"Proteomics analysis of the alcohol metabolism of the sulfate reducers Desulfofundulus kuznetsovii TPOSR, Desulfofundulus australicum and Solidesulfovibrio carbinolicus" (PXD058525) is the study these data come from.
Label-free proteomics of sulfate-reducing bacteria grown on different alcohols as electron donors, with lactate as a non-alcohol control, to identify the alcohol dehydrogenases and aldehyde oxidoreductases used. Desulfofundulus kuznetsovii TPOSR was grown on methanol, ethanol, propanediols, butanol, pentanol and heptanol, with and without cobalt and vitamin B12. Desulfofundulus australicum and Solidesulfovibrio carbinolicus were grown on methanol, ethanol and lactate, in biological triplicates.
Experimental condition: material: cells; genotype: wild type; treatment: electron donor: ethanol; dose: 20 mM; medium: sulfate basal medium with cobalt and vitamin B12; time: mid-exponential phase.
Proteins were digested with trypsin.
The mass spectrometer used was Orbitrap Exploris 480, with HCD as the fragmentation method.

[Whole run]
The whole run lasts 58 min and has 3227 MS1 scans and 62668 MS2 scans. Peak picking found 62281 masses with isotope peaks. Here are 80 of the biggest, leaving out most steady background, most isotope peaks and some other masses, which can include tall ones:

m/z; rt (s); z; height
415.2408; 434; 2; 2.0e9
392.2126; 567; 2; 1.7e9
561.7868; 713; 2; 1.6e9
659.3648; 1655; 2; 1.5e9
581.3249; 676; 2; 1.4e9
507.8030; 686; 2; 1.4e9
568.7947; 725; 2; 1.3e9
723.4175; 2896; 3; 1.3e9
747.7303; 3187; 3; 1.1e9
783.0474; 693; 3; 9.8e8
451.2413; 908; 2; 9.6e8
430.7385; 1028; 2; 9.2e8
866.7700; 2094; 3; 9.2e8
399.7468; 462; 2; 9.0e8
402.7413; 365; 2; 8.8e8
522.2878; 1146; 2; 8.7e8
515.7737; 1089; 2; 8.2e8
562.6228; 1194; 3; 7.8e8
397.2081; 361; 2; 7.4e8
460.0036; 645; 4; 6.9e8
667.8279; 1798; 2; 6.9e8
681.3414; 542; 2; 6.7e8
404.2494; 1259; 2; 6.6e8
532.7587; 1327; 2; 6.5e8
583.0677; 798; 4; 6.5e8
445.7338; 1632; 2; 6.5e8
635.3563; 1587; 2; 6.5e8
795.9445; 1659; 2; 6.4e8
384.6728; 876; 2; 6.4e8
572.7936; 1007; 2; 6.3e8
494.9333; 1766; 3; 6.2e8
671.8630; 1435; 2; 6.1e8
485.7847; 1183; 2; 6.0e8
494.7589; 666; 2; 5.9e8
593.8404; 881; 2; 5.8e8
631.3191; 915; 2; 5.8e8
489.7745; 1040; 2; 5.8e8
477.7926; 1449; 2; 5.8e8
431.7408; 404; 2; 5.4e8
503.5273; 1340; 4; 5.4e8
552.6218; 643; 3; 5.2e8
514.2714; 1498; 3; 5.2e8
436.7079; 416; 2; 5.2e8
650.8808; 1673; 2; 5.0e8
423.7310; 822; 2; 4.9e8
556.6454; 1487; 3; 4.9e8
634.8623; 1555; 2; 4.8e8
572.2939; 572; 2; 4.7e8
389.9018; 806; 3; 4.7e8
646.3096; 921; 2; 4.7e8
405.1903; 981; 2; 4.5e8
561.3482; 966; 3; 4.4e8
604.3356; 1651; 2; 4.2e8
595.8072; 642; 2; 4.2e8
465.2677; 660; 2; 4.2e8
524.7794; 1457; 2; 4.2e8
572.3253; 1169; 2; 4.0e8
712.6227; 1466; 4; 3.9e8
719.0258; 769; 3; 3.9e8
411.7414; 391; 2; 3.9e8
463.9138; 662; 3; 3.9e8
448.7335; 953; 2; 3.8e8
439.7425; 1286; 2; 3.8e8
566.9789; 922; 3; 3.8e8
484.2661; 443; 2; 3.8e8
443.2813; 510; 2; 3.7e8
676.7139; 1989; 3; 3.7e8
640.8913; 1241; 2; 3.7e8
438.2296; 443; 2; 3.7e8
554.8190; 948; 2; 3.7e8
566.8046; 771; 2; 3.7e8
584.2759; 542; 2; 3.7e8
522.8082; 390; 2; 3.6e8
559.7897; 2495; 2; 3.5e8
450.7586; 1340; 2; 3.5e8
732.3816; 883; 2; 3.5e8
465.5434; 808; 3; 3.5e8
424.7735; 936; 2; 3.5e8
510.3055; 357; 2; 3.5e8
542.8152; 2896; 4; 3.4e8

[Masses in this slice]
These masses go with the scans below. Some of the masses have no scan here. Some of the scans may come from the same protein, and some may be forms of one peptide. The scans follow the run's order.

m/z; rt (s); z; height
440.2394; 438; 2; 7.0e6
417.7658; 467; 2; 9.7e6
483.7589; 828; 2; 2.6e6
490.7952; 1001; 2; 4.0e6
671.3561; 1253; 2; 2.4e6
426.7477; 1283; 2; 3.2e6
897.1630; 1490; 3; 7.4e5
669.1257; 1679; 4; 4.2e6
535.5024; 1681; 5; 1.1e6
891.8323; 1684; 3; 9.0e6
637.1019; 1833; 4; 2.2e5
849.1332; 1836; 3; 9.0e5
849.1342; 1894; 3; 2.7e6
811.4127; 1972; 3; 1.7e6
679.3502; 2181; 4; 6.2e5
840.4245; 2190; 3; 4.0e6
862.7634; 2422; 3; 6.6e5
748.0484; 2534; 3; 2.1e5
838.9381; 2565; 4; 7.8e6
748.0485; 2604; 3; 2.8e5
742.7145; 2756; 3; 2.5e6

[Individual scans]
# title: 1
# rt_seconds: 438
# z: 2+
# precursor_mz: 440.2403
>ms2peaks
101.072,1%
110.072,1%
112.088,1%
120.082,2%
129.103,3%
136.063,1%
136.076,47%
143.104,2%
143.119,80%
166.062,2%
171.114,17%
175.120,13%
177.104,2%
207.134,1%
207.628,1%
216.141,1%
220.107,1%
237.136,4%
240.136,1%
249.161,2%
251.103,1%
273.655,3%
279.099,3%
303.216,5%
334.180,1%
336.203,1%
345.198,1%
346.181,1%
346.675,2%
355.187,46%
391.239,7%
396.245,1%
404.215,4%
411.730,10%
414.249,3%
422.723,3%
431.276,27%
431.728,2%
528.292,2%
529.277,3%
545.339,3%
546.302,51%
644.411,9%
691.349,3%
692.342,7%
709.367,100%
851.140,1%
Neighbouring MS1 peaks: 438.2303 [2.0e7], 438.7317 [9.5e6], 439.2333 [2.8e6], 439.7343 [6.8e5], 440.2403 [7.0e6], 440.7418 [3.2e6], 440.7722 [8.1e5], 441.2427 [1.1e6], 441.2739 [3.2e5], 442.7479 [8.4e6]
Peak assignments:
101.072: imm. Q
112.088: imm. R-NH3
136.076: imm. Y
143.119: a2
171.114: b2
175.120: y1
251.103: int YD-CO
273.655: y4(2+)
279.099: int YD
303.216: y2
334.180: b3
346.181: y5-H2O(2+)
346.675: y5-NH3(2+)
355.187: y5(2+)
411.730: y6(2+)
414.249: y3-NH3
431.276: y3
431.728: parent-NH3(2+)
528.292: y4-H2O
529.277: y4-NH3
546.302: y4
692.342: y5-NH3
709.367: y5
Proposed sequence: GLYDQKR
Match confidence: near certain
Source protein: DNA-directed RNA polymerase subunit beta (rpoB, A0A4P6HLU9, Solidesulfovibrio carbinolicus)

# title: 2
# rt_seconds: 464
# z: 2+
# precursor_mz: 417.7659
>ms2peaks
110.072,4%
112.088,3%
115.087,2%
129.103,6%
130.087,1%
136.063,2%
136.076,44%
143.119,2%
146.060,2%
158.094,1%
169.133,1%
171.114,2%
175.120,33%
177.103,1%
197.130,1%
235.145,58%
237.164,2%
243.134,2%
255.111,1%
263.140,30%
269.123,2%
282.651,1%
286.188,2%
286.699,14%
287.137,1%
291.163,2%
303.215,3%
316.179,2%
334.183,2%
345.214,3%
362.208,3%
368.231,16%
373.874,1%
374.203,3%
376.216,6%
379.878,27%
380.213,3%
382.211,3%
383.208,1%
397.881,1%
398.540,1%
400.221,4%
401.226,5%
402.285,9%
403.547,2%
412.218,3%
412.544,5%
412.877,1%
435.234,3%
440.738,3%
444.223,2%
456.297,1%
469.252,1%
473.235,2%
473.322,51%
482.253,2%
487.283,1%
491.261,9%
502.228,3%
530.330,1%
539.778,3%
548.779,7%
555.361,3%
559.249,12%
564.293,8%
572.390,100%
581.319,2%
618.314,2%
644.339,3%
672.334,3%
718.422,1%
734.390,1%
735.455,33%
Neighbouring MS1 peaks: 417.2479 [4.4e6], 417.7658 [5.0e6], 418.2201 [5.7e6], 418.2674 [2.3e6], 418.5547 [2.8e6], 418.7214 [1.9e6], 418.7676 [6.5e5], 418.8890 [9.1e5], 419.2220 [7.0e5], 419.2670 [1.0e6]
Peak assignments:
112.088: imm. R-NH3
136.076: imm. Y
143.119: int VA-CO
158.094: y1-NH3
171.114: int VA
175.120: y1
235.145: a2
237.164: y4(2+)
263.140: b2
286.188: y2-NH3
286.699: y5(2+)
303.215: y2
362.208: b3
368.231: y6(2+)
402.285: y3
456.297: y4-NH3
473.322: y4
555.361: y5-NH3
572.390: y5
718.422: y6-NH3
735.455: y6
Proposed sequence: VYVAVKR
Match confidence: near certain
Source protein: DNA-directed RNA polymerase subunit beta (rpoB, A0A4P6HLU9, Solidesulfovibrio carbinolicus)
Looks chimeric with: DRTEGIYSRR, 3+, precursor 418.22. Ions: b4 502.228, b5 559.249, y4 581.319, b6 672.334

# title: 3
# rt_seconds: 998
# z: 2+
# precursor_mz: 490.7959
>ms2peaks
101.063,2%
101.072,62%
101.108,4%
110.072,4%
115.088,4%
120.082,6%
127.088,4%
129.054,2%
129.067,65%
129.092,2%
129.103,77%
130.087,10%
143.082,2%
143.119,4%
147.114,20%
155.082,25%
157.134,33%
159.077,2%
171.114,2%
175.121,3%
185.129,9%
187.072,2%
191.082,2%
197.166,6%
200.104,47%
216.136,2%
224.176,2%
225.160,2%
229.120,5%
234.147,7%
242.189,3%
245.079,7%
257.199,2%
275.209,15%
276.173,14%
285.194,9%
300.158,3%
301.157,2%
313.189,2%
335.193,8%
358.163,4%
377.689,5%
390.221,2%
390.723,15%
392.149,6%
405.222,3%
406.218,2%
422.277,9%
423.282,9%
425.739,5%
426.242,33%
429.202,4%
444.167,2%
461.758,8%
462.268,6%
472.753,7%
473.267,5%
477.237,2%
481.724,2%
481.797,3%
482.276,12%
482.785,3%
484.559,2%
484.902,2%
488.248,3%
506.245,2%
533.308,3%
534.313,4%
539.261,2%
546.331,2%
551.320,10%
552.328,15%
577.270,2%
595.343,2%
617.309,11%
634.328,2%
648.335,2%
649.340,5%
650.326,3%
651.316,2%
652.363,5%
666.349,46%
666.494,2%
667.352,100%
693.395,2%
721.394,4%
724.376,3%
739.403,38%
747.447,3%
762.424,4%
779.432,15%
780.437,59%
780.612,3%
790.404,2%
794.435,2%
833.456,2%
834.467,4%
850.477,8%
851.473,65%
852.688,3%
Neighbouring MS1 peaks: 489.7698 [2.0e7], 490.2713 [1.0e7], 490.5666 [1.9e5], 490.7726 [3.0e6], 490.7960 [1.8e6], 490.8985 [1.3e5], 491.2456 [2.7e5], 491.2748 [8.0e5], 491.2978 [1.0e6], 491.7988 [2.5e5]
Peak assignments:
101.108: a1
120.082: imm. F
129.103: y1-H2O
130.087: y1-NH3
147.114: y1
216.136: y2-H2O
224.176: b2-H2O
225.160: b2-NH3
234.147: y2
242.189: b2
335.193: y3
481.797: parent-H2O(2+)
482.276: parent-NH3(2+)
595.343: y5
652.363: y6
721.394: y7-H2O
739.403: y7
747.447: b7
834.467: b8
Proposed sequence: KLSGLFTSK
Match confidence: very likely
Source protein: DNA-directed RNA polymerase subunit beta (rpoB, A0A4P6HLU9, Solidesulfovibrio carbinolicus)

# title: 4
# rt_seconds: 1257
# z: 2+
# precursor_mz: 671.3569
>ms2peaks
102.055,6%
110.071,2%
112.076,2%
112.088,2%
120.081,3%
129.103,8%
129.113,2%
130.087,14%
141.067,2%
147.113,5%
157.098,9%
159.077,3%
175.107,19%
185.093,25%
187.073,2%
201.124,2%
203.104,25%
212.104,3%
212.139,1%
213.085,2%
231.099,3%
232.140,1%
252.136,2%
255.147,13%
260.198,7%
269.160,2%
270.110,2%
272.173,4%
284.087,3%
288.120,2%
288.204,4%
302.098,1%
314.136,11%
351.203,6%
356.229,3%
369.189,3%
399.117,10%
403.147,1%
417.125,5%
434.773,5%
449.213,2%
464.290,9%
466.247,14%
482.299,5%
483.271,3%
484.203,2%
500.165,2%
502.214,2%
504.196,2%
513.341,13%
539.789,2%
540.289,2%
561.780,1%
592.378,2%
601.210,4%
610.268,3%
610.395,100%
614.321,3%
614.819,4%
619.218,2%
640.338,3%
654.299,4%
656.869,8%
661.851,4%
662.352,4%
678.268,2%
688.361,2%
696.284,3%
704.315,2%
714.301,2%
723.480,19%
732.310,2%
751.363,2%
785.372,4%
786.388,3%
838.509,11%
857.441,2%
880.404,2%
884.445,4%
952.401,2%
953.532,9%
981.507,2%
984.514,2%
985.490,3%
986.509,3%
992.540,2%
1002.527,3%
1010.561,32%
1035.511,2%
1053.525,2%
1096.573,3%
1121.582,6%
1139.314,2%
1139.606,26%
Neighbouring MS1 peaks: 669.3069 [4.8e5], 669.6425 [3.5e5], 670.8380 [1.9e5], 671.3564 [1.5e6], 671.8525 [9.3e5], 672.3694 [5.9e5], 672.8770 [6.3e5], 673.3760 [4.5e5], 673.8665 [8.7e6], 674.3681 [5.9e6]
Peak assignments:
102.055: imm. E
129.103: y1-H2O
130.087: y1-NH3
147.113: y1
157.098: int GV
159.077: int EG-CO
175.107: a2
185.093: b2-H2O
187.073: int EG
203.104: b2
231.099: int TE
252.136: int PPG
260.198: y2
270.110: int TEG-H2O
284.087: int EGD-H2O
288.120: int TEG
302.098: int EGD
314.136: b3-H2O
351.203: int PPGV
403.147: int TEGD
417.125: int EGDD
464.290: int PPGVI
504.196: b5
513.341: y5
601.210: b6-H2O
610.395: y6
619.218: b6
662.352: parent-H2O(2+)
704.315: a7
714.301: b7-H2O
723.480: y7
732.310: b7
838.509: y8
953.532: y9
992.540: y10-H2O
1010.561: y10
1121.582: y11-H2O
1139.606: y11
Proposed sequence: TTEGDDLPPGVIK
Match confidence: very likely
Source protein: DNA-directed RNA polymerase subunit beta (rpoB, A0A4P6HLU9, Solidesulfovibrio carbinolicus)

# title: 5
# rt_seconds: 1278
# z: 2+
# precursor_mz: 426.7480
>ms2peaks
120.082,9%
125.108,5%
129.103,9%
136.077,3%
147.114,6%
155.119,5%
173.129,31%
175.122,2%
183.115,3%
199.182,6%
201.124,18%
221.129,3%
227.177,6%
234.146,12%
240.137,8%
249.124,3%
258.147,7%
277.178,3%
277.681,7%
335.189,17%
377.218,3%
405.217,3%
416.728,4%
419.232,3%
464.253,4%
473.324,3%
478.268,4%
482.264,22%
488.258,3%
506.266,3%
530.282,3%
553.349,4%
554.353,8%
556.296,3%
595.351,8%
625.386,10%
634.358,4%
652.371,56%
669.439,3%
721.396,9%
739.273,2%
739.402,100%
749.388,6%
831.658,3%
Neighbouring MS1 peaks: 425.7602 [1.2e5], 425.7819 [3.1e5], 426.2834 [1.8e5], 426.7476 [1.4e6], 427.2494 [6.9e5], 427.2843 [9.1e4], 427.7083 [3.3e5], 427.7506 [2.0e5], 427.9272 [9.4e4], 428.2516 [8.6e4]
Against scan 3, this peptide measures about 128.10 Da lighter. Recurring here: scan 3's y1, y2, y5, y6 and y7.
Peak assignments:
120.082: imm. F
129.103: y1-H2O
147.114: y1
173.129: a2
183.115: b2-H2O
201.124: b2
221.129: int FT-CO
234.146: y2
240.137: b3-H2O
249.124: int FT
258.147: b3
405.217: int SGLF
419.232: int GLFT
464.253: y4-H2O
482.264: y4
595.351: y5
634.358: y6-H2O
652.371: y6
721.396: y7-H2O
739.402: y7
Proposed sequence: LSGLFTSK
Match confidence: near certain
Source protein: DNA-directed RNA polymerase subunit beta (rpoB, A0A4P6HLU9, Solidesulfovibrio carbinolicus)

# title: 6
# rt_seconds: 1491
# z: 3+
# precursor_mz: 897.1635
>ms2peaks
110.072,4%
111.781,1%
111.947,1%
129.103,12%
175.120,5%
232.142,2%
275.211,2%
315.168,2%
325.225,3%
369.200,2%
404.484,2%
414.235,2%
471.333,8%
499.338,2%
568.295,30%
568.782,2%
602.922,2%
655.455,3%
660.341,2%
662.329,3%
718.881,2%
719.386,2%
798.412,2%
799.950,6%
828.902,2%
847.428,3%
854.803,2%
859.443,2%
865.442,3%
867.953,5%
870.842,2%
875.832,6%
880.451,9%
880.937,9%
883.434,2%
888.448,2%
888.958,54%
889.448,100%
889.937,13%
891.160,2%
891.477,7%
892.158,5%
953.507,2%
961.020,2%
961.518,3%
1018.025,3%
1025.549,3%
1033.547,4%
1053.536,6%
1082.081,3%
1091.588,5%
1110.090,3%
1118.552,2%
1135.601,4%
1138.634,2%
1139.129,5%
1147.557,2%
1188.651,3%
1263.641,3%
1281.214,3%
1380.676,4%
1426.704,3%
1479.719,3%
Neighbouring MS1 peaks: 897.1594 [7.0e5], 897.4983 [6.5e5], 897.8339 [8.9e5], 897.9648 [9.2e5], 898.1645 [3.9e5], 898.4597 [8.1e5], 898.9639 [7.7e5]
Peak assignments: no ion series assigned
Proposed sequence: none found

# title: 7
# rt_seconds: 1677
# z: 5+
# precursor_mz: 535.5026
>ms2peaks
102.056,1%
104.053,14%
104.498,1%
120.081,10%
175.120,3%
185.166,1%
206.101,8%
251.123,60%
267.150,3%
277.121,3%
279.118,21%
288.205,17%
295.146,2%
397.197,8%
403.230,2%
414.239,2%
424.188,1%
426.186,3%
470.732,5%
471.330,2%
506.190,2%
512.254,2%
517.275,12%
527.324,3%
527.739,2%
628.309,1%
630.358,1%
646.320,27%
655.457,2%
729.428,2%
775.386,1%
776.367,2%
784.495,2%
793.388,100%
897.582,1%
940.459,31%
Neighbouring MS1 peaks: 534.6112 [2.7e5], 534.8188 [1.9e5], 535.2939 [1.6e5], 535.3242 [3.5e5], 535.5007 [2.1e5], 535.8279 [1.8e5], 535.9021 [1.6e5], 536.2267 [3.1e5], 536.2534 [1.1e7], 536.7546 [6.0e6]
Peak assignments:
102.056: imm. E
104.053: imm. M
414.239: b4
471.330: y4
527.324: b5
655.457: y6
784.495: y7
897.582: y8
Proposed sequence: KGEVLLEANHPMTQEVLEALPVKK
Match confidence: very likely
Source protein: DNA-directed RNA polymerase subunit beta (rpoB, A0A4P6HLU9, Solidesulfovibrio carbinolicus)
Looks chimeric with: MFFENDIR, 2+, precursor 536.25. Ions: y1 175.120, b2 279.118, y2 288.205, y3 403.230, b3 426.186, y4 517.275, y5 646.320, y6 793.388, y7 940.459

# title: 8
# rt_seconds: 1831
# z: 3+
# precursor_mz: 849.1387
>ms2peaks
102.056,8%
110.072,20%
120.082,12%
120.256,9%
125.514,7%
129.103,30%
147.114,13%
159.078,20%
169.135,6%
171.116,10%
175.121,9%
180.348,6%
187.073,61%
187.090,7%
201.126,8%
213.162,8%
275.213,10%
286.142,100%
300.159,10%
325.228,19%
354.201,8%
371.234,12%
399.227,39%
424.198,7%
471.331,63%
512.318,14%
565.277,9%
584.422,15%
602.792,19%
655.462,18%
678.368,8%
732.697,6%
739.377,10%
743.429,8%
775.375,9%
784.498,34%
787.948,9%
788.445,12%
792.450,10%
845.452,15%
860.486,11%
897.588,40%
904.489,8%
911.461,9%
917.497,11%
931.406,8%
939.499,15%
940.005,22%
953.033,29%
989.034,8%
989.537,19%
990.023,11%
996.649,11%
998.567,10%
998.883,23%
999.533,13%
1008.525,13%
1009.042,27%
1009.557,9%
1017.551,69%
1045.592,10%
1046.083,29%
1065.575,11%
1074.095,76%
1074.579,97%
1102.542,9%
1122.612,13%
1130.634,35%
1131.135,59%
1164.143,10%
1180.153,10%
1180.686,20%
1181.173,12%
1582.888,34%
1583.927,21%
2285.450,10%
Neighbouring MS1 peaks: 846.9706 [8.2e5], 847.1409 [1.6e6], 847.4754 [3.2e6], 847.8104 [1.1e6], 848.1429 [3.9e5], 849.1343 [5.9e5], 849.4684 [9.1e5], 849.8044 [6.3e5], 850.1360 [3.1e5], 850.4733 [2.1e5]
Against scan 7, the neutral mass is about 128.08 Da lighter. Recurring here: scan 7's y4, y6, y7 and y8.
Peak assignments:
102.056: imm. E
110.072: imm. H
129.103: y1-H2O
147.114: y1
159.078: a2
187.073: b2
213.162: int VL
275.213: y2
286.142: b3
325.228: int PVK
371.234: a4
399.227: b4
471.331: y4
512.318: b5
584.422: y5
655.462: y6
743.429: y13(2+)
775.375: b14(2+)
784.498: y7
860.486: y15(2+)
897.588: y8
917.497: y16(2+)
953.033: y17(2+)
996.649: y9
1008.525: y18-H2O(2+)
1009.042: y18-NH3(2+)
1017.551: y18(2+)
1065.575: y19-NH3(2+)
1074.095: y19(2+)
1130.634: y20(2+)
1131.135: y20(2+)+i
1180.153: y21(2+)
1582.888: y14
Proposed sequence: GEVLLEANHPMTQEVLEALPVKK
Match confidence: very likely
Source protein: DNA-directed RNA polymerase subunit beta (rpoB, A0A4P6HLU9, Solidesulfovibrio carbinolicus)

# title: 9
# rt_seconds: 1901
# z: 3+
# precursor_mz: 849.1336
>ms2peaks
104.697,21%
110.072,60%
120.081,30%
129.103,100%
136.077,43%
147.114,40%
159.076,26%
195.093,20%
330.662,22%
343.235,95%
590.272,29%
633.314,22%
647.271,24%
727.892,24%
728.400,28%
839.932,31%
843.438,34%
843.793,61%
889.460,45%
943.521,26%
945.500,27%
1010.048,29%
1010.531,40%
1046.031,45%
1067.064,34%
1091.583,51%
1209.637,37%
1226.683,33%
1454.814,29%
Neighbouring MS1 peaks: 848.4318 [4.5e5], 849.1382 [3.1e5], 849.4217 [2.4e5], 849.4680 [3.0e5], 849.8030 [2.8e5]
Peak assignments:
110.072: imm. H
129.103: y1-H2O
147.114: y1
343.235: y3
727.892: y13(2+)
843.438: parent-NH3(3+)
945.500: b17(2+)
1010.048: y18(2+)
1091.583: b10
1226.683: y11
1454.814: y13
Proposed sequence: KGEVLLEANHPMTQEVLEALPVK
Match confidence: very likely
Source protein: DNA-directed RNA polymerase subunit beta (rpoB, A0A4P6HLU9, Solidesulfovibrio carbinolicus)

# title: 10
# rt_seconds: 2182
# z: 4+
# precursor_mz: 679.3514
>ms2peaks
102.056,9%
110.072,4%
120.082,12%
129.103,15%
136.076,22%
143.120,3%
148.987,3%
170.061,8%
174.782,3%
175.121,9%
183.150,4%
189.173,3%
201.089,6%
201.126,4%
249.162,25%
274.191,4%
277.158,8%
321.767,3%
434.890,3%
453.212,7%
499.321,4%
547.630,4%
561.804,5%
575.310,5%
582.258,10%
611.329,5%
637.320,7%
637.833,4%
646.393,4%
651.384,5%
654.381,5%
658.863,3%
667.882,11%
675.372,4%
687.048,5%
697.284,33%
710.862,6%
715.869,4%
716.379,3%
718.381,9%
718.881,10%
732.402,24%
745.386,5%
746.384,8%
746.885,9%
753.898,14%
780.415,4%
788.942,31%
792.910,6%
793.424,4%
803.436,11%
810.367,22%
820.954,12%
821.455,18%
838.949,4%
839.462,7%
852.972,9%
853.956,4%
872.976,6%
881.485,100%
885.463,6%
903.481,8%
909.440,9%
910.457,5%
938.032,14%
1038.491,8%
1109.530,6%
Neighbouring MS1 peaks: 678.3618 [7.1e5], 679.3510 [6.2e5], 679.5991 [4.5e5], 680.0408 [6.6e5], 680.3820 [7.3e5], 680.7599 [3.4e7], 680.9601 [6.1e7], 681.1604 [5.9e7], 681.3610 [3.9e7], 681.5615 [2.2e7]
Peak assignments:
102.056: imm. E
120.082: imm. F
136.076: imm. Y
175.121: y1
453.212: y3
499.321: b5
582.258: y4
646.393: b6
697.284: y5
718.381: b13(2+)
718.881: b13(2+)+i
745.386: b14-NH3(2+)
753.898: b14(2+)
803.436: b15(2+)
810.367: y6
838.949: b16(2+)
903.481: b17(2+)
909.440: y7
1038.491: y8
1109.530: y9
Proposed sequence: KLSGLFTSKETNEAVAEVLDEYDR
Match confidence: near certain
Source protein: DNA-directed RNA polymerase subunit beta (rpoB, A0A4P6HLU9, Solidesulfovibrio carbinolicus)

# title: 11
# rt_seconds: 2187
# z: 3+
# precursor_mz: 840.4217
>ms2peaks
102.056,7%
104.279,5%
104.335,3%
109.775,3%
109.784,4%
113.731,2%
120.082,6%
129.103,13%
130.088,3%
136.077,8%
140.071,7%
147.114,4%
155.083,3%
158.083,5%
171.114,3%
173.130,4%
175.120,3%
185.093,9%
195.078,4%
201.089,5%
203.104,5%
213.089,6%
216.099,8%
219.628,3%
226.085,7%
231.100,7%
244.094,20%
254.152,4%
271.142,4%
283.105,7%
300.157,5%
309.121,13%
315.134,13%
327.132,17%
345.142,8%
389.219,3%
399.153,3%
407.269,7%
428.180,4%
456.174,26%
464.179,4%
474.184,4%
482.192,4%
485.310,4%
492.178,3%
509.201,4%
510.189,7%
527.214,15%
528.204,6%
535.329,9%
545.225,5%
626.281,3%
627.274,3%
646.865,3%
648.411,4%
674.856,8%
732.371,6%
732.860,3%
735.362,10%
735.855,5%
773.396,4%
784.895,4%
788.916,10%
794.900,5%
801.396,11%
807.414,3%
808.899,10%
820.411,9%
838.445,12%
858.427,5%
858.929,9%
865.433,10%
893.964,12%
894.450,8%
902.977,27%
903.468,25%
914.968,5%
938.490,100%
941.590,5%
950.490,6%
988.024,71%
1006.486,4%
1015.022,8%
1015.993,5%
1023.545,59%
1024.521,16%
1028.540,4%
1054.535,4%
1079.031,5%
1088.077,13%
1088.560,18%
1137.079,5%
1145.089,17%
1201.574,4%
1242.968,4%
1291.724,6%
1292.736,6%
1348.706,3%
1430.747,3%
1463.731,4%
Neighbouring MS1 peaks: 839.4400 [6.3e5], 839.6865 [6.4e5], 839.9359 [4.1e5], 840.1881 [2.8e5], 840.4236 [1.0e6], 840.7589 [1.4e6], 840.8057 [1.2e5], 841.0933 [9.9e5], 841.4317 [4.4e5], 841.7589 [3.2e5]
Peak assignments:
102.056: a1
120.082: imm. F
129.103: y1-H2O
130.088: y1-NH3
136.077: imm. Y
147.114: y1
171.114: int AV
201.089: int EA
203.104: a2
213.089: b2-H2O
216.099: int TN
226.085: int NE-H2O
231.100: b2
244.094: int NE
300.157: int EAV
315.134: int NEA
327.132: b3-H2O
345.142: b3
389.219: int IQF
407.269: y3
456.174: b4-H2O
474.184: b4
527.214: b5-H2O
528.204: b5-NH3
535.329: y4
545.225: b5
626.281: b6-H2O
627.274: b6-NH3
648.411: y5
674.856: y10(2+)
732.371: y11(2+)
788.916: y12(2+)
838.445: y13(2+)
893.964: y14-H2O(2+)
894.450: y14-NH3(2+)
902.977: y14(2+)
938.490: y15(2+)
941.590: y7
988.024: y16(2+)
1015.022: y17-NH3(2+)
1023.545: y17(2+)
1088.077: y18(2+)
1145.089: y19(2+)
1348.706: y10
1463.731: y11
Proposed sequence: ETNEAVAEVLDEYDRHIQFIK
Match confidence: near certain
Source protein: DNA-directed RNA polymerase subunit beta (rpoB, A0A4P6HLU9, Solidesulfovibrio carbinolicus)

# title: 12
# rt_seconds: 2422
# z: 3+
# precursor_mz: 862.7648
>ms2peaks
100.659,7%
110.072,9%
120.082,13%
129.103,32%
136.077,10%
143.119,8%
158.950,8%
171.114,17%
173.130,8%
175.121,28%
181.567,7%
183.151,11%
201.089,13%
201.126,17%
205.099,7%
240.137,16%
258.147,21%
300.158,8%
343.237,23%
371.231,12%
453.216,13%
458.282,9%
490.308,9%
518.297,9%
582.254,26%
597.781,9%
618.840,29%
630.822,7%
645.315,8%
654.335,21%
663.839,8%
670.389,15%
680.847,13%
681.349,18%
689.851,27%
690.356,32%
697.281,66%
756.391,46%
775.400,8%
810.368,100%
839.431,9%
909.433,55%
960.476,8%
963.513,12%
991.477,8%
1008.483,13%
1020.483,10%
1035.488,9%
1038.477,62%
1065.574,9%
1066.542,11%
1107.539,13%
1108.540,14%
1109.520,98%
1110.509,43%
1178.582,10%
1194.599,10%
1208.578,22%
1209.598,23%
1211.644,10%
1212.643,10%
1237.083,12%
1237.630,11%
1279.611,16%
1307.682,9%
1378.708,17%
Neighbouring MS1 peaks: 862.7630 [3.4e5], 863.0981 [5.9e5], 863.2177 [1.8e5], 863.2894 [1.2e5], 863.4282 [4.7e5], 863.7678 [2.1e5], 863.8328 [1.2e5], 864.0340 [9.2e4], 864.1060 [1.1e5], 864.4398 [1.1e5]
Compared with scan 10, this peptide measures about 128.10 Da lighter. Recurring here: that scan's y1, y3, y4, y5, y6, y7, y8 and y9. Shifted by that mass, divided by the ion's charge: that scan's b6 to 518.297 (b5 here), b13(2+) to 654.335 (b12(2+) here), b14(2+) to 689.851 (b13(2+) here), b17(2+) to 839.431 (b16(2+) here).
Peak assignments:
120.082: imm. F
136.077: imm. Y
143.119: int GL-CO
171.114: int GL
173.130: a2
175.121: y1
201.089: int EA
201.126: b2
240.137: b3-H2O
258.147: b3
300.158: int EAV
343.237: a4
371.231: b4
453.216: y3
490.308: a5
518.297: b5
582.254: y4
645.315: b12-H2O(2+)
654.335: b12(2+)
680.847: b13-H2O(2+)
681.349: b13-NH3(2+)
689.851: b13(2+)
690.356: b13(2+)+i
697.281: y5
810.368: y6
839.431: b16(2+)
909.433: y7
963.513: b9
1020.483: y8-H2O
1038.477: y8
1108.540: y19(2+)
1109.520: y9
1208.578: y10
1237.083: y22(2+)
1279.611: y11
1307.682: b12
1378.708: b13
Proposed sequence: LSGLFTSKETNEAVAEVLDEYDR
Match confidence: near certain
Source protein: DNA-directed RNA polymerase subunit beta (rpoB, A0A4P6HLU9, Solidesulfovibrio carbinolicus)

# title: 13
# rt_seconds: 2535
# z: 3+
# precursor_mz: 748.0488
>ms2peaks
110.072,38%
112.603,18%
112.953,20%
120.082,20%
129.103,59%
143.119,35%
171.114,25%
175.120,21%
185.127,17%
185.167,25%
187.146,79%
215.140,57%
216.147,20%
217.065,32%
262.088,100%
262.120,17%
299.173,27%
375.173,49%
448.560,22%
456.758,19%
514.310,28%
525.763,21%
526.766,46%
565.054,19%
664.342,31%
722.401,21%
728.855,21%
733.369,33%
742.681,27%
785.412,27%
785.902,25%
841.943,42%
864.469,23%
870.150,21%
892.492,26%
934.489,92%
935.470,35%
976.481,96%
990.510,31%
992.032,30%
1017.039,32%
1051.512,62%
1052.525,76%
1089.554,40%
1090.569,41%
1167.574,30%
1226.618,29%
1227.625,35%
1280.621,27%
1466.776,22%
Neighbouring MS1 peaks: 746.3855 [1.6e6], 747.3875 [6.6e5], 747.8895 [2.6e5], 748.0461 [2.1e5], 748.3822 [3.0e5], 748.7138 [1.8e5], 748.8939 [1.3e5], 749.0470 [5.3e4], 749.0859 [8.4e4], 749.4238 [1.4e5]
Peak assignments:
110.072: imm. H
175.120: y1
262.088: b2
299.173: int IGQ
375.173: b3
664.342: y12(2+)
728.855: y13(2+)
733.369: y7
785.412: y14(2+)
841.943: y15(2+)
934.489: y17(2+)
976.481: y9
1089.554: y10
1226.618: y11
1227.625: y11+i
Proposed sequence: M[Oxidation]NIGQILETHLGWAGMELGR
Match confidence: near certain
Source protein: DNA-directed RNA polymerase subunit beta (rpoB, A0A4P6HLU9, Solidesulfovibrio carbinolicus)

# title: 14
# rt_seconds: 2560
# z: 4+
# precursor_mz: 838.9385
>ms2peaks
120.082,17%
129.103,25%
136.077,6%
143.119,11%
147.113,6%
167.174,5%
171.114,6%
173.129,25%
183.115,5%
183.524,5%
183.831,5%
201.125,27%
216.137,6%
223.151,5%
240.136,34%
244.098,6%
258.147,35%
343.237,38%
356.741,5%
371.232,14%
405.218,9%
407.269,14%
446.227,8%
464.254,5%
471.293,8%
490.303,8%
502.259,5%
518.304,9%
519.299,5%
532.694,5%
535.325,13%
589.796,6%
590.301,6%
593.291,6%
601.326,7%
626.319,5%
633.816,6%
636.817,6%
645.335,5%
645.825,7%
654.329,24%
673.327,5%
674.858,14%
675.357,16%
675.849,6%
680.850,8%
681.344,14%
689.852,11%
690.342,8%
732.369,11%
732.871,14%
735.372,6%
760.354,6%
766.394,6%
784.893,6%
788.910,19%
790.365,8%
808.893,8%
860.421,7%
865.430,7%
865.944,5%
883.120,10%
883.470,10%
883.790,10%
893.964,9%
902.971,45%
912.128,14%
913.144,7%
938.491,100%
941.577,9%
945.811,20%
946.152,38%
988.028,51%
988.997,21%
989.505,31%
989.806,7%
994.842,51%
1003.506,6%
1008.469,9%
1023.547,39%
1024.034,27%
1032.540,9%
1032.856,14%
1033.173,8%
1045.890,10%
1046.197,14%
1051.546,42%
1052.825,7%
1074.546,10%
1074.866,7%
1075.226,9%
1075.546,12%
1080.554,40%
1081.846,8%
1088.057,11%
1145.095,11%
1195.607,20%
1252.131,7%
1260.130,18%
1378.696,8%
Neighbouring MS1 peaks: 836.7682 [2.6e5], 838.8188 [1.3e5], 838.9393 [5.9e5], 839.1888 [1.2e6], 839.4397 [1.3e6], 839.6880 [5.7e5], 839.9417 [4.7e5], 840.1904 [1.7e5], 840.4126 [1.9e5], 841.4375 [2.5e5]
Compared with scan 12, this peptide measures about 766.45 Da heavier. Shared peaks include scan 12's b2, b3, b4, b5, b12(2+), b13 and b13(2+). Shifted by that mass: that scan's y1 to 941.577 (y7 here).
Peak assignments:
120.082: imm. F
129.103: y1-H2O
136.077: imm. Y
143.119: int GL-CO
147.113: y1
171.114: int GL
173.129: a2
183.115: b2-H2O
201.125: b2
216.137: int SK
240.136: b3-H2O
258.147: b3
343.237: a4
371.232: b4
405.218: int SGLF
407.269: y3
446.227: int TSKE
464.254: int FTSK
471.293: y7(2+)
490.303: a5
518.304: b5
535.325: y4
601.326: y9-H2O(2+)
645.335: b12-H2O(2+)
645.825: b12-NH3(2+)
654.329: b12(2+)
674.858: y10(2+)
675.357: y10(2+)+i
680.850: b13-H2O(2+)
681.344: b13-NH3(2+)
689.852: b13(2+)
732.369: y11(2+)
732.871: y11(2+)+i
766.394: b15-NH3(2+)
788.910: y12(2+)
883.120: y22(3+)
893.964: y14-H2O(2+)
902.971: y14(2+)
912.128: y23(3+)
938.491: y15(2+)
941.577: y7
945.811: y24(3+)
946.152: y24(3+)+i
988.028: y16(2+)
994.842: y25(3+)
1023.547: y17(2+)
1032.540: y26(3+)
1051.546: y27(3+)
1080.554: y28(3+)
1088.057: y18(2+)
1145.095: y19(2+)
1195.607: y20(2+)
1260.130: y21(2+)
1378.696: b13
Proposed sequence: LSGLFTSKETNEAVAEVLDEYDRHIQFIK
Match confidence: near certain
Source protein: DNA-directed RNA polymerase subunit beta (rpoB, A0A4P6HLU9, Solidesulfovibrio carbinolicus)

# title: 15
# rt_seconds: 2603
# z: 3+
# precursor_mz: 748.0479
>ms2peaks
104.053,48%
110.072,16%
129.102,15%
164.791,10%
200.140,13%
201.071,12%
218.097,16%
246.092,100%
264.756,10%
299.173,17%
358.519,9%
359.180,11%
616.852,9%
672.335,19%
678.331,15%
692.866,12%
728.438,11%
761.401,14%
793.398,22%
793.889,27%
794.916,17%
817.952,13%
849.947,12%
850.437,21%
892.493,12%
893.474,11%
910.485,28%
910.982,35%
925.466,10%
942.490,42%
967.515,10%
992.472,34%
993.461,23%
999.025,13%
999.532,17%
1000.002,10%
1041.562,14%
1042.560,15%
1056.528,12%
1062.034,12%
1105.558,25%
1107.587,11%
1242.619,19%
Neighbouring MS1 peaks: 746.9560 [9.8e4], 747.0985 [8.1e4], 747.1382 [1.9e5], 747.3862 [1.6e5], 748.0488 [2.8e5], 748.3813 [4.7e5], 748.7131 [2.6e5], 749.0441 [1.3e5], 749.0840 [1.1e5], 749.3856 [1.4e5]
Peak assignments:
104.053: imm. M
110.072: imm. H
218.097: a2
246.092: b2
299.173: int IGQ
359.180: b3
672.335: y12(2+)
678.331: y6
761.401: y14-CH4SO(2+)
793.398: y14(2+)
849.947: y15(2+)
910.485: y17-CH4SO(2+)
910.982: y17-CH4SO(2+)+i
942.490: y17(2+)
992.472: y9
999.025: y18(2+)
999.532: y18(2+)+i
1041.562: y10-CH4SO
1042.560: y10-CH4SO+i
1105.558: y10
1242.619: y11
Proposed sequence: MNIGQILETHLGWAGM[Oxidation]ELGR
Match confidence: very likely
Source protein: DNA-directed RNA polymerase subunit beta (rpoB, A0A4P6HLU9, Solidesulfovibrio carbinolicus)

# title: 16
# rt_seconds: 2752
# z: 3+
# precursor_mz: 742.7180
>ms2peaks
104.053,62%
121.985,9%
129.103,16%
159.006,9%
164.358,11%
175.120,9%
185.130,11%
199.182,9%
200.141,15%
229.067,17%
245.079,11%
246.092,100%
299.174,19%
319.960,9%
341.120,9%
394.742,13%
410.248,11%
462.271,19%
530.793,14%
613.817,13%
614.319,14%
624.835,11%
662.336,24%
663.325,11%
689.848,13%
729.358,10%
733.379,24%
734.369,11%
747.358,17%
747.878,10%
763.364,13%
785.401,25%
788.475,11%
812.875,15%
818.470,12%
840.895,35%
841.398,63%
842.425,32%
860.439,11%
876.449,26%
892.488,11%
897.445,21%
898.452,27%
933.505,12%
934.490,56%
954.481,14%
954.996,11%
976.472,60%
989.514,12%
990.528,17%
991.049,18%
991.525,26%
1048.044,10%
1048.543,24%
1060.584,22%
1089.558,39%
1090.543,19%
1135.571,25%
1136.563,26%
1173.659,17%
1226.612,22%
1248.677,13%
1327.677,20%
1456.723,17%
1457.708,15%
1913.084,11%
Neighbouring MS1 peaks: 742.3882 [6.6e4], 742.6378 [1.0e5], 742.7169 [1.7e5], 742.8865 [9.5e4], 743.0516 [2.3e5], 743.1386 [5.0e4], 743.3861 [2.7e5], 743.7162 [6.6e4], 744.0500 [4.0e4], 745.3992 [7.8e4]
Against scan 15, the neutral mass is about 15.99 Da lighter. Shared peaks include scan 15's b2. Shifted by that mass, divided by the ion's charge: scan 15's y6 to 662.336, y9 to 976.472, y10 to 1089.558, y11 to 1226.612, y14(2+) to 785.401.
Peak assignments:
104.053: imm. M
175.120: y1
229.067: b2-NH3
246.092: b2
299.174: int IGQ
613.817: y11(2+)
614.319: y11(2+)+i
662.336: y6
733.379: y7
785.401: y14(2+)
897.445: y16-NH3(2+)
934.490: y17(2+)
976.472: y9
1048.044: y19(2+)
1048.543: y19(2+)+i
1089.558: y10
1226.612: y11
1327.677: y12
1456.723: y13
Proposed sequence: MNIGQILETHLGWAGMELGR
Match confidence: near certain
Source protein: DNA-directed RNA polymerase subunit beta (rpoB, A0A4P6HLU9, Solidesulfovibrio carbinolicus)
Looks chimeric with: YKDLQDIIAILGMDELSDDDKLTVSR, 4+, precursor 742.39. Ions: y4 462.271, b6 763.364, b7 876.449, y8 933.505, y10 1135.571, b10 1173.659

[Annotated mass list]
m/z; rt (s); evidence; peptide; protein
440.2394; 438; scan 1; GLYDQKR; rpoB
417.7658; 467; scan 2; VYVAVKR; rpoB
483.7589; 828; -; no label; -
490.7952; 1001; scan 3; KLSGLFTSK; rpoB
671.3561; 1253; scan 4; TTEGDDLPPGVIK; rpoB
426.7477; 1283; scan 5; LSGLFTSK; rpoB
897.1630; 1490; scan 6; no label; -
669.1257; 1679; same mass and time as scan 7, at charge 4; KGEVLLEANHPMTQEVLEALPVKK; rpoB
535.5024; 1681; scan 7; KGEVLLEANHPMTQEVLEALPVKK; rpoB
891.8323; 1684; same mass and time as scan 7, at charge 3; KGEVLLEANHPMTQEVLEALPVKK; rpoB
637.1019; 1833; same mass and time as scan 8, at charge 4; GEVLLEANHPMTQEVLEALPVKK; rpoB
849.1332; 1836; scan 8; GEVLLEANHPMTQEVLEALPVKK; rpoB
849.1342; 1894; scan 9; KGEVLLEANHPMTQEVLEALPVK; rpoB
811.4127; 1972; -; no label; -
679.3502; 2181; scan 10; KLSGLFTSKETNEAVAEVLDEYDR; rpoB
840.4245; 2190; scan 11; ETNEAVAEVLDEYDRHIQFIK; rpoB
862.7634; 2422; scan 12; LSGLFTSKETNEAVAEVLDEYDR; rpoB
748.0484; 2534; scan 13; M[Oxidation]NIGQILETHLGWAGMELGR; rpoB
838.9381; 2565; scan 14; LSGLFTSKETNEAVAEVLDEYDRHIQFIK; rpoB
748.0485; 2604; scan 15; MNIGQILETHLGWAGM[Oxidation]ELGR; rpoB
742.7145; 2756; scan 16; MNIGQILETHLGWAGMELGR; rpoB

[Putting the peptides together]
- Scans 1, 2, 3, 4, 5, 7, 8, 9, 10, 11, 12, 13, 14, 15 and 16: 13 peptides of DNA-directed RNA polymerase subunit beta (rpoB, A0A4P6HLU9, Solidesulfovibrio carbinolicus). These scans cover residues 993-1052, 1055-1067, 1071-1077 and 1126-1145 of its 1369 residues.